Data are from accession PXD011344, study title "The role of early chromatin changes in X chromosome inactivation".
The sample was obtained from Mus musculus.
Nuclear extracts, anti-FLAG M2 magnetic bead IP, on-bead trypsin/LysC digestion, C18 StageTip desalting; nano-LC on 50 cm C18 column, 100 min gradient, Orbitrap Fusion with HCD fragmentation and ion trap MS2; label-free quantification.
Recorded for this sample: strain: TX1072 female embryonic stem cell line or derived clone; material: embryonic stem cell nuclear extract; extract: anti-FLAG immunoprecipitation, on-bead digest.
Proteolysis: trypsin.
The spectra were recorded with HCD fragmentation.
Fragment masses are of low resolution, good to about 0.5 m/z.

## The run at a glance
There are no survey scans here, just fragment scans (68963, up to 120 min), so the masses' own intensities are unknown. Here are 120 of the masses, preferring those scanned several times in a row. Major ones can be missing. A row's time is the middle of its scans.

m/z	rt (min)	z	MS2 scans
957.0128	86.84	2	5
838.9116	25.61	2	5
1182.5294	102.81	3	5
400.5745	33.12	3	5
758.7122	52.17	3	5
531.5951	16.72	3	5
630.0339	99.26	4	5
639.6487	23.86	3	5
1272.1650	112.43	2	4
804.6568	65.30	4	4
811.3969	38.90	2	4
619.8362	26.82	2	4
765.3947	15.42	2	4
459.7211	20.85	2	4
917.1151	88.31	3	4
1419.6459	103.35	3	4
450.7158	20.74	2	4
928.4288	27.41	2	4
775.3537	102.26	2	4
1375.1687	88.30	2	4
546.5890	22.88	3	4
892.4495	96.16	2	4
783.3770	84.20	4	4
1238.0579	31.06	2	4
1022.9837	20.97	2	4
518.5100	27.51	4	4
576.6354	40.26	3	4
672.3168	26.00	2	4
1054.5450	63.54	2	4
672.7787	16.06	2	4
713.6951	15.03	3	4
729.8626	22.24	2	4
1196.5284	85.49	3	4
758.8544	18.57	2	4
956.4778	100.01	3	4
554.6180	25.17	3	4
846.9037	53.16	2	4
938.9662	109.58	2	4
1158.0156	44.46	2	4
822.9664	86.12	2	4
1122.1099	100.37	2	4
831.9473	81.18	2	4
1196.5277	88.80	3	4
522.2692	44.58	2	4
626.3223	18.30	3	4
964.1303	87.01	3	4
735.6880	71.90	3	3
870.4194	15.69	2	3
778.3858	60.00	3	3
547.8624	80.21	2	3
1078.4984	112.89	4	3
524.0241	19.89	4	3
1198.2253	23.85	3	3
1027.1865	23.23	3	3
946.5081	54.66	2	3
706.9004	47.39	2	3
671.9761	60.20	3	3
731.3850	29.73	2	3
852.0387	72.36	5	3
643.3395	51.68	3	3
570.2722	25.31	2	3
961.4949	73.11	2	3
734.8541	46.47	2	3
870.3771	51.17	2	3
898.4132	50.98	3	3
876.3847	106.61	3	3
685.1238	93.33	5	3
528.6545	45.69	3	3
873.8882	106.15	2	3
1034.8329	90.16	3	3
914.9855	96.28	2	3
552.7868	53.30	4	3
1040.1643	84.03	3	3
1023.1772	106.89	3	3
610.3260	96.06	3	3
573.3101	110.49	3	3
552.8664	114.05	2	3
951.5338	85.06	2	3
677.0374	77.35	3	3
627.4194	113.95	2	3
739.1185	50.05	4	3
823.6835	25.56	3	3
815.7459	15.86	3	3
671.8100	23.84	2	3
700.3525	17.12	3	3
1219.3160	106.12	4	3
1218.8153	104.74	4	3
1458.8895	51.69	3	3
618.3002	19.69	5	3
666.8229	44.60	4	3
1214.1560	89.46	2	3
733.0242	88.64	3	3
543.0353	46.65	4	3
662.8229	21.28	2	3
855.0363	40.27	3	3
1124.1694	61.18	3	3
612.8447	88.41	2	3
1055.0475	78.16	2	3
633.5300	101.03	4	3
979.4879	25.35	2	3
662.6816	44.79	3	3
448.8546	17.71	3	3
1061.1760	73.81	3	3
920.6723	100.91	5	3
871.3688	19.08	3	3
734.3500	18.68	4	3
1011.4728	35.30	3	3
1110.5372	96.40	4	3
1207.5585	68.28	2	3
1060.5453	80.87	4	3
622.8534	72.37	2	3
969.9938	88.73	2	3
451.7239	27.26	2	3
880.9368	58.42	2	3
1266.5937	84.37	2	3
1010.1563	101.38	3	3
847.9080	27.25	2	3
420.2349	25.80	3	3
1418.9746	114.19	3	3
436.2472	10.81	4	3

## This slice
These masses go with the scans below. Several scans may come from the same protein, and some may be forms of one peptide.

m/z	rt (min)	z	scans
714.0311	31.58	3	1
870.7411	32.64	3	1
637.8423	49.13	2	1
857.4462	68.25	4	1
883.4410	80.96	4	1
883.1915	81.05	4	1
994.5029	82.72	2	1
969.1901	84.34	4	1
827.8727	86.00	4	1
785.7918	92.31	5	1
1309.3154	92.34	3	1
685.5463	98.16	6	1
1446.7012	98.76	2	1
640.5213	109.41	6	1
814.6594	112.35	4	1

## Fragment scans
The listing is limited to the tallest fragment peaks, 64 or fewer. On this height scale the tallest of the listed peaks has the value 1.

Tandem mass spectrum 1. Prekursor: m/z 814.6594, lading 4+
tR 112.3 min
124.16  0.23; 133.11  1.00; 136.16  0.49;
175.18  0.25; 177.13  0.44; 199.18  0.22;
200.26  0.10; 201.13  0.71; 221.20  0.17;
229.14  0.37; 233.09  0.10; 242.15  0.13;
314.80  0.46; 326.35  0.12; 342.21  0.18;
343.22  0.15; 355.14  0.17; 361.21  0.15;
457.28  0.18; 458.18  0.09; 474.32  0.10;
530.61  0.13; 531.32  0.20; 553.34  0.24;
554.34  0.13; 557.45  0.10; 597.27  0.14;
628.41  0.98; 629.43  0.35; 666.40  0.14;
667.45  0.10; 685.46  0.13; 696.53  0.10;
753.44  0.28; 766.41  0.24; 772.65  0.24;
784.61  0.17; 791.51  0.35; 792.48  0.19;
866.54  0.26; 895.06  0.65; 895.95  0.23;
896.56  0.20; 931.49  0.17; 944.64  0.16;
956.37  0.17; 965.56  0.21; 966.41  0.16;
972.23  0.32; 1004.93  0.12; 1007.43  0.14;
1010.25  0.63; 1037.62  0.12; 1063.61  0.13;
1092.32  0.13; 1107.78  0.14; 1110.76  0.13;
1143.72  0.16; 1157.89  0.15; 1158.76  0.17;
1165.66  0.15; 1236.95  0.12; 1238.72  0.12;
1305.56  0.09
Labelled peaks:
931.49: y7
1305.56: y10 +ENM
895.06: y14^2
597.27: y14^3
944.64: y15^2 +V
1236.95: y20^2
972.23: y24^3
229.14: b2 +DL
342.21: b3 +L
457.28: b4 +D
1110.76: b10
1238.72: b11 +Q
201.13: a2
136.16: Imm-Y
Top hit: DLLDLLVEAKQEVPSWLENMAFEHHYK picked at isotope +1
Chance of being right: 35%
Source protein: ATP-dependent RNA helicase DDX3X (Ddx3x, Q62167) (or a close relative), if the peptide is right

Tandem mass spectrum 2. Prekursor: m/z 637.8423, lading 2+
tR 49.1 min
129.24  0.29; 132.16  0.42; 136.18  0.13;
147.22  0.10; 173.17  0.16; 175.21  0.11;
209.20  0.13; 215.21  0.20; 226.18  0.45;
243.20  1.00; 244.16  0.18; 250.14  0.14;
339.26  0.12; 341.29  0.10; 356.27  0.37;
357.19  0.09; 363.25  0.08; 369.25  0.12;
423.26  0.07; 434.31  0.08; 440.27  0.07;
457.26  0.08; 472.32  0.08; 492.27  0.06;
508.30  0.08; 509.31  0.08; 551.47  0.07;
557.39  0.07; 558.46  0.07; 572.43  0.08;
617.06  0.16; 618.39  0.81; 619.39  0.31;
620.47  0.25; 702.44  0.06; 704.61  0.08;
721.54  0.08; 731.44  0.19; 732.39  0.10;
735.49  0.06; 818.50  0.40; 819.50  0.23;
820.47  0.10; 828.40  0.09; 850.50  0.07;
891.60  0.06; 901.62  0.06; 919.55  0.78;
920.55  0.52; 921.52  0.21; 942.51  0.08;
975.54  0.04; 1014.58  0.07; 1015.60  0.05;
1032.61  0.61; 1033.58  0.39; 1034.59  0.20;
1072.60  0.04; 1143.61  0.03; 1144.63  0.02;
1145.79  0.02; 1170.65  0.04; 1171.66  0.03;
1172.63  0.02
Labelled peaks:
147.22: y1 +K
250.14: y2 +C
363.25: y3 +I
434.31: y4 +A
618.39: y6 +PS
731.44: y7 +L
818.50: y8 +S
919.55: y9 +T
1032.61: y10 +L
243.20: b2 +NQ
356.27: b3 +L
457.26: b4 +T
129.24: y1-18
901.62: y9-18
1014.58: y10-18
1143.61: y11-17
226.18: b2-17
339.26: b3-17
440.27: b4-17
215.21: a2
357.19: b3 13C
619.39: y6 13C
732.39: y7 13C
819.50: y8 13C
920.55: y9 13C
1033.58: y10 13C
1144.63: y11-17 13C
Top hit: NQLTSLPSAICK
Chance of being right: 99%
Source protein: Protein flightless-1 homolog (Flii, Q9JJ28)

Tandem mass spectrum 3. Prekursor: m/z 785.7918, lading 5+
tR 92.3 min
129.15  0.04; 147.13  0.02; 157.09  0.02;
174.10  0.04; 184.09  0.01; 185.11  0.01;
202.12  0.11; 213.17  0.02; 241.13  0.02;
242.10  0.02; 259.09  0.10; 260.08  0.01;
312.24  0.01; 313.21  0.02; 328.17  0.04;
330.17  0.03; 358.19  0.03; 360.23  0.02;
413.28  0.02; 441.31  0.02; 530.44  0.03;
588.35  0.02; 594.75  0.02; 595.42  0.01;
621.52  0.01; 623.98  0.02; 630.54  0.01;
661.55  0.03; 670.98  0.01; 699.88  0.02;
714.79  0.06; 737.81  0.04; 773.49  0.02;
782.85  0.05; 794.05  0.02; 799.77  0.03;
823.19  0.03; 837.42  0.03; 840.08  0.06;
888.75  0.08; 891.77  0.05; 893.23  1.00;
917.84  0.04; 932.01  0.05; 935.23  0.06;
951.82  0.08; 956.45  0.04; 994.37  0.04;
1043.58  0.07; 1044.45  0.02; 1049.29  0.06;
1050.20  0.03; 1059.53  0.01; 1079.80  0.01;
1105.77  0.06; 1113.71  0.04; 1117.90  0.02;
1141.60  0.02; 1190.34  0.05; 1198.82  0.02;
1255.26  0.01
Labelled peaks:
956.45: y8
530.44: y9^2 +C
661.55: y17^3
1049.29: y18^2 +D
1105.77: y19^2 +L
951.82: y25^3
994.37: y26^3 +K
202.12: b2 +NS
259.09: b3 +G
358.19: b4 +V
129.15: y1-18
174.10: a2
330.17: a4
Top hit: NSGVPDDIFKLDDLSVLDLSHNQLTECPRELENAK
Chance of being right: 99%
Source protein: Protein flightless-1 homolog (Flii, Q9JJ28)

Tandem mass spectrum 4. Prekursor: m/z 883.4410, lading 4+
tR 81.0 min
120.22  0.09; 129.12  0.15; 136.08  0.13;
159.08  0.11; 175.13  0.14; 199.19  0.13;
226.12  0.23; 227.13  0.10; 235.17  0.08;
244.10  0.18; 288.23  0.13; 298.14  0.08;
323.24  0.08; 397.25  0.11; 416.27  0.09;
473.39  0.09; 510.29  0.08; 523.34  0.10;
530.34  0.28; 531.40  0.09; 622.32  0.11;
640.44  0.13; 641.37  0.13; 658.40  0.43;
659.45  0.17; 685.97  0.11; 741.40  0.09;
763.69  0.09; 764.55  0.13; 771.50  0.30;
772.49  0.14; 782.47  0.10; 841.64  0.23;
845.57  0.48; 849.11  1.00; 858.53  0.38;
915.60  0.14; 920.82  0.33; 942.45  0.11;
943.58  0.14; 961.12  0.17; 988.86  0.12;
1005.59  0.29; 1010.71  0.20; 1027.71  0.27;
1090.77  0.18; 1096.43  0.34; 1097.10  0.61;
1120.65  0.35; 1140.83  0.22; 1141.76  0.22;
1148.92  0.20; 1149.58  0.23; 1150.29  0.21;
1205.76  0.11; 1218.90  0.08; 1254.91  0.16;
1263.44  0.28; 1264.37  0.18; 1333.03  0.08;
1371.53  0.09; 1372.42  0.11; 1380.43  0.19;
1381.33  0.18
Labelled peaks:
175.13: y1 +R
288.23: y2 +L
416.27: y3 +Q
530.34: y4 +N
658.40: y5 +Q
771.50: y6 +L
858.53: y7 +S
1005.59: y8 +F
1120.65: y9 +D
849.11: y13^2
1096.43: y28^3
244.10: b2 +EN
1010.71: b18^2
1205.76: b21^2 +YNI
1263.44: b22^2 +D
226.12: b2-18
323.24: b3-18
523.34: b5-18
622.32: b6-18
640.44: b6 or y5-18
920.82: y23^3 or b24^3
1380.43: y23^2 or b24^2
120.22: Imm-F
136.08: Imm-Y
159.08: Imm-W
531.40: y4 13C
659.45: y5 13C
772.49: y6 13C
Top hit: ENPSLVMPPKPADRTAEWYNIDFSLQNQLR picked at isotope +1
Chance of being right: 25%
Next best: ENPSLVMPPKPADRTAEWYN(deam)IDFSLQNQLR (25%); ENPSLVMPPKPADR(cit)TAEWYNIDFSLQNQLR (15%)
Source protein: Protein flightless-1 homolog (Flii, Q9JJ28), if the peptide is right

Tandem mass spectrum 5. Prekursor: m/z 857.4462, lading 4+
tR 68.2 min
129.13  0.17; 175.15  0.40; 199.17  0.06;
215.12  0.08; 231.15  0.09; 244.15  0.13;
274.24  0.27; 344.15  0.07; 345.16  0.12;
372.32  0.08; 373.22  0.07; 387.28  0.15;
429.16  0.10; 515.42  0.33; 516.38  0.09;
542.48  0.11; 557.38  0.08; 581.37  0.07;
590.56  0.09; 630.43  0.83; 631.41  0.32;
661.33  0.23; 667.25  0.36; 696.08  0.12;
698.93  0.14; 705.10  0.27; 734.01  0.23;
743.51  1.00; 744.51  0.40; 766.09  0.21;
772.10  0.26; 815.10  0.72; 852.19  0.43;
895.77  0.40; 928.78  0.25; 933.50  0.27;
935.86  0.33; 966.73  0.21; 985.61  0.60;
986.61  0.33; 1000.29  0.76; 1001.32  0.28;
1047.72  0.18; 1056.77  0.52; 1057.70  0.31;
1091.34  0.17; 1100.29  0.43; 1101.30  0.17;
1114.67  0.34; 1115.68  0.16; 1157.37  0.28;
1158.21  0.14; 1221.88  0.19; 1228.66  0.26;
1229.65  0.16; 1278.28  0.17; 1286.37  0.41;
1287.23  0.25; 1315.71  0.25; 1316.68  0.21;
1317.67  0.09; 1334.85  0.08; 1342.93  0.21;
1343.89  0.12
Labelled peaks: none made
Top hit: none found

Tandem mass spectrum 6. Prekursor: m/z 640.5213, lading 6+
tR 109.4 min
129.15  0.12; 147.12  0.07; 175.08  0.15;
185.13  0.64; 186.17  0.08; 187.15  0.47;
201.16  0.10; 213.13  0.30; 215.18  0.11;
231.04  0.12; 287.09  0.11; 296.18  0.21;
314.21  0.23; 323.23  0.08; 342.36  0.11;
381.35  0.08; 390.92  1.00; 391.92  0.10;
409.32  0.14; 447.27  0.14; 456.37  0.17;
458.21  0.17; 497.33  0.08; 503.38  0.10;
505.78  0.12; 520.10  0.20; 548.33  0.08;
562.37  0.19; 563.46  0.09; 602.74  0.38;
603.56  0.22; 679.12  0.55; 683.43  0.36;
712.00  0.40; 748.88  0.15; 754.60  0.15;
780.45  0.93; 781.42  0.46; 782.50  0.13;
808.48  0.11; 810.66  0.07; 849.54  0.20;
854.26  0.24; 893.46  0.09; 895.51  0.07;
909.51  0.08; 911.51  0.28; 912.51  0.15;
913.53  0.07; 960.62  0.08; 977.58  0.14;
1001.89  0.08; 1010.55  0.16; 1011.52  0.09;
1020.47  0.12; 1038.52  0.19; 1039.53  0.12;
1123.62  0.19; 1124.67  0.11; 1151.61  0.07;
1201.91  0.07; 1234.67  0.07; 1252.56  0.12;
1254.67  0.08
Labelled peaks:
175.08: y1 +R
458.21: y4 +PAD
683.43: y6 +PK
342.36: y6^2
780.45: y7 +P
390.92: y7^2
911.51: y8 +M
456.37: y8^2
1010.55: y9 +V
505.78: y9^2
1123.62: y10 +L
562.37: y10^2
679.12: y18^3
712.00: y19^3 +V
754.60: y20^3 +Q
1252.56: y22^2 +EI
213.13: b2 +LV
314.21: b3 +T
1234.67: b11
1020.47: b27^3
893.46: y8-18
296.18: b3-18
409.32: b4-18
185.13: a2
781.42: y7 13C
912.51: y8 13C
1011.52: y9 13C
1124.67: y10 13C
Top hit: LVTLPEAIHFLTEIQVLDVRENPSLVMPPKPADR
Chance of being right: 99%
Source protein: Protein flightless-1 homolog (Flii, Q9JJ28)

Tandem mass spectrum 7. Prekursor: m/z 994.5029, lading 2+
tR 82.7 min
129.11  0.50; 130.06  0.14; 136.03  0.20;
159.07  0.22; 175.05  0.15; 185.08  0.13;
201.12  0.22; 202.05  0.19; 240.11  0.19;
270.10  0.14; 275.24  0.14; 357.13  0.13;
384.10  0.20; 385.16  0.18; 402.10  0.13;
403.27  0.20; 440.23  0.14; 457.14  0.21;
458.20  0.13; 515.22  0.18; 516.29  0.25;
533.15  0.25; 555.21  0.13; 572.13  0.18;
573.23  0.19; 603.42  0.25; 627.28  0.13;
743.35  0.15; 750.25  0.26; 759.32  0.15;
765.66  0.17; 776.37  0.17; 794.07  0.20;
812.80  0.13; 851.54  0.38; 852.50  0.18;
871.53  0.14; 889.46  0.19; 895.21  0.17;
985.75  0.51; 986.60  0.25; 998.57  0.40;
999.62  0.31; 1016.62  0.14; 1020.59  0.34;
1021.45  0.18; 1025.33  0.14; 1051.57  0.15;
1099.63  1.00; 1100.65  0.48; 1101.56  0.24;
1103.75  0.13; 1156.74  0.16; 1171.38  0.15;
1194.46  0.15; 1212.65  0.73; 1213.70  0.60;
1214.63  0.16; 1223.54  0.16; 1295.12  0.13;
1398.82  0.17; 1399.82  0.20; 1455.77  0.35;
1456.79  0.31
Labelled peaks:
275.24: y2 +KK
403.27: y3 +Q
516.29: y4 +L
603.42: y5 +S
851.54: y7 +TF
998.57: y8 +F
1099.63: y9 +T
1212.65: y10 +L
1398.82: y11 +W
1455.77: y12 +G
794.07: y13^2 +M
201.12: b2 +EA
402.10: b4 +SN
533.15: b5 +M
776.37: b7 +GW
889.46: b8 +L
129.11: y1-18
270.10: b3-18
384.10: b4-18
515.22: b5-18
572.13: b6-18
573.23: b6-17
759.32: b7-17
985.75: precursor-18^2
159.07: Imm-W
852.50: y7 13C
999.62: y8 13C
1100.65: y9 13C
1213.70: y10 13C
1456.79: y12 13C
Top hit: EASNMGWLTFTFSLQKK
Chance of being right: 99%
Source protein: Protein flightless-1 homolog (Flii, Q9JJ28)

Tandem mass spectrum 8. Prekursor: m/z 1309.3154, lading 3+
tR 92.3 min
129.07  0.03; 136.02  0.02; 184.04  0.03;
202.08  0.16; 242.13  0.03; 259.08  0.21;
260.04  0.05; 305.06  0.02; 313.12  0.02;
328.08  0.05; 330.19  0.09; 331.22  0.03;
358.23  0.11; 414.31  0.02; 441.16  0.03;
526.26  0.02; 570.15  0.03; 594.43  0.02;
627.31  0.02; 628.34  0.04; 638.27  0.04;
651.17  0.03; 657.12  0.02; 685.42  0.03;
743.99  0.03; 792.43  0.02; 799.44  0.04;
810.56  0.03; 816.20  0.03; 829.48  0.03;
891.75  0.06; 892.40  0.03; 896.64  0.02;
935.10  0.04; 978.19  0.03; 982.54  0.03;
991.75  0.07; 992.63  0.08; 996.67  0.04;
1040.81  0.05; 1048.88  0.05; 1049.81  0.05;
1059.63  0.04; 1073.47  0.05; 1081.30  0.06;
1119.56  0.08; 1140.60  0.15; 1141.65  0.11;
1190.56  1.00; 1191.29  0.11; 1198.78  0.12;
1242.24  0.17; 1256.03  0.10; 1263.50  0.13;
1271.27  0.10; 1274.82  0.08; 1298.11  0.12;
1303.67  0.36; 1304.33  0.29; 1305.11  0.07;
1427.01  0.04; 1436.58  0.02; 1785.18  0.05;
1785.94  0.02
Labelled peaks:
1059.63: y9
935.10: y16^2
991.75: y17^2 +L
1048.88: y18^2 +D
1427.01: y25^2
1242.24: y33^3
1271.27: y34^3 +S
202.08: b2 +NS
259.08: b3 +G
358.23: b4 +V
570.15: b6 +PD
1073.47: b10
129.07: y1-18
982.54: y17-18^2
184.04: b2-18
242.13: b3-17
330.19: a4
1198.78: y21^2 or b32^3
Top hit: NSGVPDDIFKLDDLSVLDLSHNQLTECPRELENAK picked at isotope +1
Chance of being right: 70%
Next best: NSGVPDDIFKLDDLSVLDLSHN(deam)QLTECPRELENAK (5%); NSGVPDDIFKLDDLSVLDLSHNQ(deam)LTECPRELENAK (5%)
Source protein: Protein flightless-1 homolog (Flii, Q9JJ28)

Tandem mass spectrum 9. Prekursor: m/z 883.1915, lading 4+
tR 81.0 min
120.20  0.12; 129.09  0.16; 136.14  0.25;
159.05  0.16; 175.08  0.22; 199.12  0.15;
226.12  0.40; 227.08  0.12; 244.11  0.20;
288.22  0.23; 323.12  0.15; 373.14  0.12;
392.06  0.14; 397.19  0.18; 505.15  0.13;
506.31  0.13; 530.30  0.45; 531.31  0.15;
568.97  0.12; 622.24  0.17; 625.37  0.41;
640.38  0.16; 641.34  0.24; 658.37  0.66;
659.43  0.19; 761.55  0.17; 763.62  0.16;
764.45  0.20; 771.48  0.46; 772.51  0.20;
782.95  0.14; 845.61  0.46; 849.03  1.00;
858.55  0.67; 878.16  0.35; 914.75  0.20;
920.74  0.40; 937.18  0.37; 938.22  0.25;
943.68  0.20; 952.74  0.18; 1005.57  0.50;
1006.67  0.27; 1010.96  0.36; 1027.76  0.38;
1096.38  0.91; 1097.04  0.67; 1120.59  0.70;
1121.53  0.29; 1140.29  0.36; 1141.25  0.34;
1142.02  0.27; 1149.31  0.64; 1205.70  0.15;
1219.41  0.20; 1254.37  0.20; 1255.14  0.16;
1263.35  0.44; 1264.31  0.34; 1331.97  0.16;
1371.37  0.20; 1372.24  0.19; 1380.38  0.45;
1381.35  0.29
Labelled peaks:
175.08: y1 +R
288.22: y2 +L
530.30: y4 +NQ
658.37: y5 +Q
771.48: y6 +L
858.55: y7 +S
1005.57: y8 +F
1120.59: y9 +D
849.03: y13^2
1219.41: y20^2
1331.97: y22^2 +PK
1096.38: y28^3
244.11: b2 +EN
640.38: b6
1010.96: b18^2
1149.31: b20^2 +YN
1205.70: b21^2 +I
1263.35: b22^2 +D
641.34: y5-17
226.12: b2-18
323.12: b3-18
1140.29: b20-18^2
1254.37: b22-18^2
920.74: y23^3 or b24^3
1371.37: b24-18^2 or y23-18^2
1380.38: y23^2 or b24^2
120.20: Imm-F
136.14: Imm-Y
159.05: Imm-W
531.31: y4 13C
659.43: y5 13C
772.51: y6 13C
1006.67: y8 13C
1121.53: y9 13C
Top hit: ENPSLVMPPKPADRTAEWYNIDFSLQNQLR
Chance of being right: 99%
Source protein: Protein flightless-1 homolog (Flii, Q9JJ28)

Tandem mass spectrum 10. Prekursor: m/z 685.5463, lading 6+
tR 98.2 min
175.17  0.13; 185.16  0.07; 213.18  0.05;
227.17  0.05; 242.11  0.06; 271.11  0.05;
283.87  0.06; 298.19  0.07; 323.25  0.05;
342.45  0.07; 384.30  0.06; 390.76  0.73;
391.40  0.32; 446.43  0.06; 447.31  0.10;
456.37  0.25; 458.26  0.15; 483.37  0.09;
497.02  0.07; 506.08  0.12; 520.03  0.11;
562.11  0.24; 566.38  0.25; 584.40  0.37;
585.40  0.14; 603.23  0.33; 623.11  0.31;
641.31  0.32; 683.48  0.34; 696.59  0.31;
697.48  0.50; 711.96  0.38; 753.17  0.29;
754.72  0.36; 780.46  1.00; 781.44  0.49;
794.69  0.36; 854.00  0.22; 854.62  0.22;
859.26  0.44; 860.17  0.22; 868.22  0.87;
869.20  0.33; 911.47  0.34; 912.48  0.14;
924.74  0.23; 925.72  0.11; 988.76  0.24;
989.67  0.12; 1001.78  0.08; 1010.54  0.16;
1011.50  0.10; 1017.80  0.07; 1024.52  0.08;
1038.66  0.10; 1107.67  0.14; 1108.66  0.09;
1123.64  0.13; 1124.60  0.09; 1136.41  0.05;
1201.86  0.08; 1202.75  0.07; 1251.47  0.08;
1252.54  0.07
Relative to scan 6, this peptide measures about 270.15 Da heavier. Shared peaks include that scan's y7, y7^2, y8, y8^2, y9, y9^2, y10 and y20^3. Shifted by that mass: that scan's b2 to 483.37 (b4 here), b3 to 584.40 (b5 here).
Labelled peaks:
175.17: y1 +R
458.26: y4 +PAD
683.48: y6 +PK
342.45: y6^2
780.46: y7 +P
390.76: y7^2
911.47: y8 +M
456.37: y8^2
1010.54: y9 +V
506.08: y9^2
1123.64: y10 +L
854.00: y15^2
1017.80: y18^2 +LDV
754.72: y20^3 +QV
271.11: b2 +NR
384.30: b3 +L
483.37: b4 +V
242.11: b4^2
584.40: b5 +T
697.48: b6 +L
1107.67: b10
623.11: b11^2 +H
696.59: b12^2 +F
753.17: b13^2 +L
868.22: b15^2 +TE
924.74: b16^2 +I
988.76: b17^2 +Q
1201.86: b21^2
566.38: b5-18
585.40: b5 13C
781.44: y7 13C
912.48: y8 13C
1011.50: y9 13C
1108.66: b10 13C
1124.60: y10 13C
Top hit: NRLVTLPEAIHFLTEIQVLDVRENPSLVMPPKPADR
Chance of being right: 99%
Source protein: Protein flightless-1 homolog (Flii, Q9JJ28)

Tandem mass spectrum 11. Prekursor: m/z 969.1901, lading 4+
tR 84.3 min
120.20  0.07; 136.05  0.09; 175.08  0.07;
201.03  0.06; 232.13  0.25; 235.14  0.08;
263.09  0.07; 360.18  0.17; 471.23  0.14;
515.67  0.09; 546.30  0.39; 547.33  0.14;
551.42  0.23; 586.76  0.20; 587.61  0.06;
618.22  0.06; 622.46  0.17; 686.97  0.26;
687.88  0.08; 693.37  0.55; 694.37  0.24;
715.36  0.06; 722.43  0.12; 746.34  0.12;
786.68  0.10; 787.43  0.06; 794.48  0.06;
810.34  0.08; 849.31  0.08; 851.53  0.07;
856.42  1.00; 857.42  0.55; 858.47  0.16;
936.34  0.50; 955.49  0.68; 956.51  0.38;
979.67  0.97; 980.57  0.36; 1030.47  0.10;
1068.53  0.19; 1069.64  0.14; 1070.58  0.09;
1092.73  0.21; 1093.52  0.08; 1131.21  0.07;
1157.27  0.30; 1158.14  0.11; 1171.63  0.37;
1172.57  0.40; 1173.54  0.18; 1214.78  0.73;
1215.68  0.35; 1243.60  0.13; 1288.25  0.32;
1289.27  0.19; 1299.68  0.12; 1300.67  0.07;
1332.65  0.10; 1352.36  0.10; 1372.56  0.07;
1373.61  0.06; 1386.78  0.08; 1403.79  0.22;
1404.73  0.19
Labelled peaks:
175.08: y1 +R
232.13: y2 +G
360.18: y3 +Q
546.30: y4 +W
693.37: y5 +F
856.42: y6 +Y
955.49: y7 +V
1068.53: y8 +I
1171.63: y9 +C
1299.68: y10 +Q
715.36: b7
1030.47: b10 +GEE
515.67: b10^2
551.42: b11^2 +A
1172.57: b12 +A
586.76: b12^2
1243.60: b13 +A
622.46: b13^2
1372.56: b14 +E
686.97: b14^2
722.43: b15^2 +A
851.53: b17^2 +EE
979.67: b19^2 +KQ
1092.73: b21^2 +PE
1157.27: b22^2 +E
1214.78: b23^2 +D
810.34: b23^3
1288.25: b24^2 +F
1352.36: b25^2 +Q
1403.79: b26^2 +C
936.34: b26^3
120.20: Imm-F
136.05: Imm-Y
547.33: y4 13C
694.37: y5 13C
857.42: y6 13C
956.51: y7 13C
1069.64: y8 13C
1173.54: b12 13C
1300.67: y10 13C
1373.61: b14 13C
Top hit: ASAEAREGEEAAAEAEEKQPEEDFQCIVYFWQGR
Chance of being right: 99%
Source protein: Protein flightless-1 homolog (Flii, Q9JJ28)

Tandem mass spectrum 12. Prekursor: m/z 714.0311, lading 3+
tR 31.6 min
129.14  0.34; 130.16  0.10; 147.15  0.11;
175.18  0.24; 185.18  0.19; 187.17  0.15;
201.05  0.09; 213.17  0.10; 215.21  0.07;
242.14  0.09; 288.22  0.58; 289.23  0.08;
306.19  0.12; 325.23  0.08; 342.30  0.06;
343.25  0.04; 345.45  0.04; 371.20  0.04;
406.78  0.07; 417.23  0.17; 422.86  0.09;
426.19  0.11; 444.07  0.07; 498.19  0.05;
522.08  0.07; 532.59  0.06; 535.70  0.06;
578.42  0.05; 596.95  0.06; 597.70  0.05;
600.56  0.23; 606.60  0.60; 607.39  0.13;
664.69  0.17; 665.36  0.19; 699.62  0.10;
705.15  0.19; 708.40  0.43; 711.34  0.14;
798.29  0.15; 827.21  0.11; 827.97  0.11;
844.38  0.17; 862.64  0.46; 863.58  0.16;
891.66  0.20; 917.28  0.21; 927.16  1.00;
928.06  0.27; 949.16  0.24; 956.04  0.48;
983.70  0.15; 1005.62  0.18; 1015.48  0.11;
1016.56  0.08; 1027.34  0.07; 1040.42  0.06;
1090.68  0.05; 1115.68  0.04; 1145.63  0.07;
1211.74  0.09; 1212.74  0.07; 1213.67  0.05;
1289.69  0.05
Labelled peaks:
175.18: y1 +R
664.69: y11^2
956.04: y17^2
927.16: b9
798.29: b15^2
983.70: b18^2 +TIR
426.19: y3-18
201.05: a2
708.40: precursor-18^3
Top hit: MPGEGDPENGEKLQITIRR
Chance of being right: 95%
Source protein: Isoform 3 of Regulator of G-protein signaling 3 (Rgs3, Q9DC04-5) (or a close relative)

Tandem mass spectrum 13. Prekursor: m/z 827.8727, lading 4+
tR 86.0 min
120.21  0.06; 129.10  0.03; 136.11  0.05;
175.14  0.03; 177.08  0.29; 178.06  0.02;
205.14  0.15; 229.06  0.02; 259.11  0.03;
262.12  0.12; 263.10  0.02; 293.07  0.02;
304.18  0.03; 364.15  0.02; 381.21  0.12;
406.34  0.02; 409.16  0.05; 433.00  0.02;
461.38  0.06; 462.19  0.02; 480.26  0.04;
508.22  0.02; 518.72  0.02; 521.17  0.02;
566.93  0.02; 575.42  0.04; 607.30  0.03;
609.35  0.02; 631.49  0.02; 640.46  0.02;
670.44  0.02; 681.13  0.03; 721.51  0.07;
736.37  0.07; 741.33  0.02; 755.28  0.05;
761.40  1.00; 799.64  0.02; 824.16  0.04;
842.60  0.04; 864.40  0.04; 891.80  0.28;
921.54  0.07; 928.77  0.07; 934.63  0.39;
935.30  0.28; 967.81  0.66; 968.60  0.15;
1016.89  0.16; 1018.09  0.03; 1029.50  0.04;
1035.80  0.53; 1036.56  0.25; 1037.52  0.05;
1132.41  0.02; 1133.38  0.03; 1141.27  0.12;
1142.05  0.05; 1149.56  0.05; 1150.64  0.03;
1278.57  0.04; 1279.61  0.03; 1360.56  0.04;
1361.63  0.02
Labelled peaks:
175.14: y1 +R
304.18: y2 +E
607.30: y5 +LCS
736.37: y6 +E
461.38: y8^2 +GK
1036.56: y9 +D
1149.56: y10 +L
575.42: y10^2
721.51: y12^2 +YE
1141.27: y20^2
761.40: y20^3
891.80: y23^3 +FED
967.81: y25^3 +VE
1016.89: y26^3 +F
1035.80: y27^3 +G
205.14: b2 +GF
262.12: b3 +G
409.16: b4 +F
508.22: b5 +V
934.63: b17^2
177.08: a2
381.21: a4
480.26: a5
120.21: Imm-F
136.11: Imm-Y
1037.52: y9 13C
1150.64: y10 13C
Top hit: GFGFVEFEDPRDADDAVYELDGKELCSER
Chance of being right: 99%
Source protein: Serine/arginine-rich splicing factor 5 (Srsf5, O35326)

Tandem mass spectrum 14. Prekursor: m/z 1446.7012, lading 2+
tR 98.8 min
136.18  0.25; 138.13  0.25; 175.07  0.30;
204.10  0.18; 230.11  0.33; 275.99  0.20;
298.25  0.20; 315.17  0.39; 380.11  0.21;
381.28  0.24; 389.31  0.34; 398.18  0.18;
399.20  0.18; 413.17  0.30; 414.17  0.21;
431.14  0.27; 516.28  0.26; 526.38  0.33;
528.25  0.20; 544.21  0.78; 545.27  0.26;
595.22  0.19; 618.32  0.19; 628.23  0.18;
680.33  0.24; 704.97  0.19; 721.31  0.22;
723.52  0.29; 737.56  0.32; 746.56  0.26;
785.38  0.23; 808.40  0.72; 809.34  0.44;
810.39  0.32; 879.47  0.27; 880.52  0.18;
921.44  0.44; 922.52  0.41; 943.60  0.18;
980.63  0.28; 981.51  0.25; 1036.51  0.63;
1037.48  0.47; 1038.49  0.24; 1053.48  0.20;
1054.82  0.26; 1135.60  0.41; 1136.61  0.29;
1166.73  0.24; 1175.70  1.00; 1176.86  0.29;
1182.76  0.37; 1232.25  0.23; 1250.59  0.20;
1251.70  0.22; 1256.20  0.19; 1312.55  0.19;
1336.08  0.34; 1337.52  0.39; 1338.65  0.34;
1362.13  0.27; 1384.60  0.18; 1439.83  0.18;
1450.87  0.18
Labelled peaks:
175.07: y1 +R
389.31: y3 +LT
618.32: y5 +ND
721.31: y6 +C
808.40: y7 +S
921.44: y8 +L
1036.51: y9 +D
1135.60: y10 +V
1250.59: y11 +D
1337.52: y12 +S
230.11: b2 +TQ
431.14: b4 +SN
544.21: b5 +L
413.17: b4-18
1053.48: b10-18
516.28: a5
545.27: b5 13C
809.34: y7 13C
1037.48: y9 13C
1136.61: y10 13C
1338.65: y12 13C
Top hit: TQSNLPTSLEGLSNLSDVDLSCNDLTR
Chance of being right: 99%
Source protein: Protein flightless-1 homolog (Flii, Q9JJ28)

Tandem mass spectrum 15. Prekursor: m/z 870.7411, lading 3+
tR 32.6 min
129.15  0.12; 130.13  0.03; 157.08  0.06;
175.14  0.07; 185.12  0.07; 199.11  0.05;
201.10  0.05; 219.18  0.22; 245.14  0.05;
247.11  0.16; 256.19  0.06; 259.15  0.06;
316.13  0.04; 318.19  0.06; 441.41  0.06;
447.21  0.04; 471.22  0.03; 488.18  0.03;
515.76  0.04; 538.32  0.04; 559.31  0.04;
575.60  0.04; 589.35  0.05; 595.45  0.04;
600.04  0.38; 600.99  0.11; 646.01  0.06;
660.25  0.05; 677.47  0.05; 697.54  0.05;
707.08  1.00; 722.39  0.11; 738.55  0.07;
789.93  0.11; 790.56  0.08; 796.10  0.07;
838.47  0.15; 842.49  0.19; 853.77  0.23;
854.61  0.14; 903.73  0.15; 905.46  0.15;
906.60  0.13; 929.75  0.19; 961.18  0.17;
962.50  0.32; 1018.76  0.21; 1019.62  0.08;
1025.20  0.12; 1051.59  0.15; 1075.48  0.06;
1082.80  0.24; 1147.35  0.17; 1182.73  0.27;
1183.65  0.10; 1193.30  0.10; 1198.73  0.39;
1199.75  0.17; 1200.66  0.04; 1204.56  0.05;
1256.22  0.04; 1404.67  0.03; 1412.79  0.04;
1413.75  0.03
Labelled peaks:
175.14: y1 +R
595.45: y11^2
1404.67: y13 +SQ
738.55: y14^2 +A
789.93: y15^2 +C
853.77: y16^2 +Q
903.73: y17^2 +V
961.18: y18^2 +D
1025.20: y19^2 +Q
1082.80: y20^2 +D
722.39: y20^3
1147.35: y21^2 +E
1182.73: y22^2 +A
1256.22: y23^2 +F
247.11: b2 +VF
318.19: b3 +A
447.21: b4 +E
157.08: y1-18
219.18: a2
Top hit: VFAEDQDVQCASQSEVTNGKEVAR
Chance of being right: 99%
Source protein: SWI/SNF-related matrix-associated actin-dependent regulator of chromatin subfamily A containing DEAD/H box 1 (Smarcad1, Q04692)

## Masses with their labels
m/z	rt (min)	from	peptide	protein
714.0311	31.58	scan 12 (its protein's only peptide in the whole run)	MPGEGDPENGEKLQITIRR	Rgs3 (or a close relative) (rests on one peptide)
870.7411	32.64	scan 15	VFAEDQDVQCASQSEVTNGKEVAR	Smarcad1
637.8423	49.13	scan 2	NQLTSLPSAICK	Flii
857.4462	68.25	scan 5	unlabelled	-
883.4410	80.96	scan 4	ENPSLVMPPKPADRTAEWYNIDFSLQNQLR picked at isotope +1 (only a guess)	Flii, if the peptide is right
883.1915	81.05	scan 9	ENPSLVMPPKPADRTAEWYNIDFSLQNQLR	Flii
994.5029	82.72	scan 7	EASNMGWLTFTFSLQKK	Flii
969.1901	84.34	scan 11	ASAEAREGEEAAAEAEEKQPEEDFQCIVYFWQGR	Flii
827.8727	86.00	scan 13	GFGFVEFEDPRDADDAVYELDGKELCSER	Srsf5
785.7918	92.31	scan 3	NSGVPDDIFKLDDLSVLDLSHNQLTECPRELENAK	Flii
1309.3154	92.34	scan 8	NSGVPDDIFKLDDLSVLDLSHNQLTECPRELENAK picked at isotope +1 (modification uncertain)	Flii
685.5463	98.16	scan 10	NRLVTLPEAIHFLTEIQVLDVRENPSLVMPPKPADR	Flii
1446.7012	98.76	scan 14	TQSNLPTSLEGLSNLSDVDLSCNDLTR	Flii
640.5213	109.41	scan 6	LVTLPEAIHFLTEIQVLDVRENPSLVMPPKPADR	Flii
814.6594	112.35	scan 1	DLLDLLVEAKQEVPSWLENMAFEHHYK picked at isotope +1 (only a guess)	Ddx3x (or a close relative), if the peptide is right

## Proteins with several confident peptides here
- Scans 2, 3, 6, 7, 8, 9, 10, 11 and 14: 8 peptides of Protein flightless-1 homolog (Flii, Q9JJ28). These scans cover residues 93-127, 211-237, 279-290, 350-401 and 959-1009 of its 1271 residues. Scan 4 may belong here too.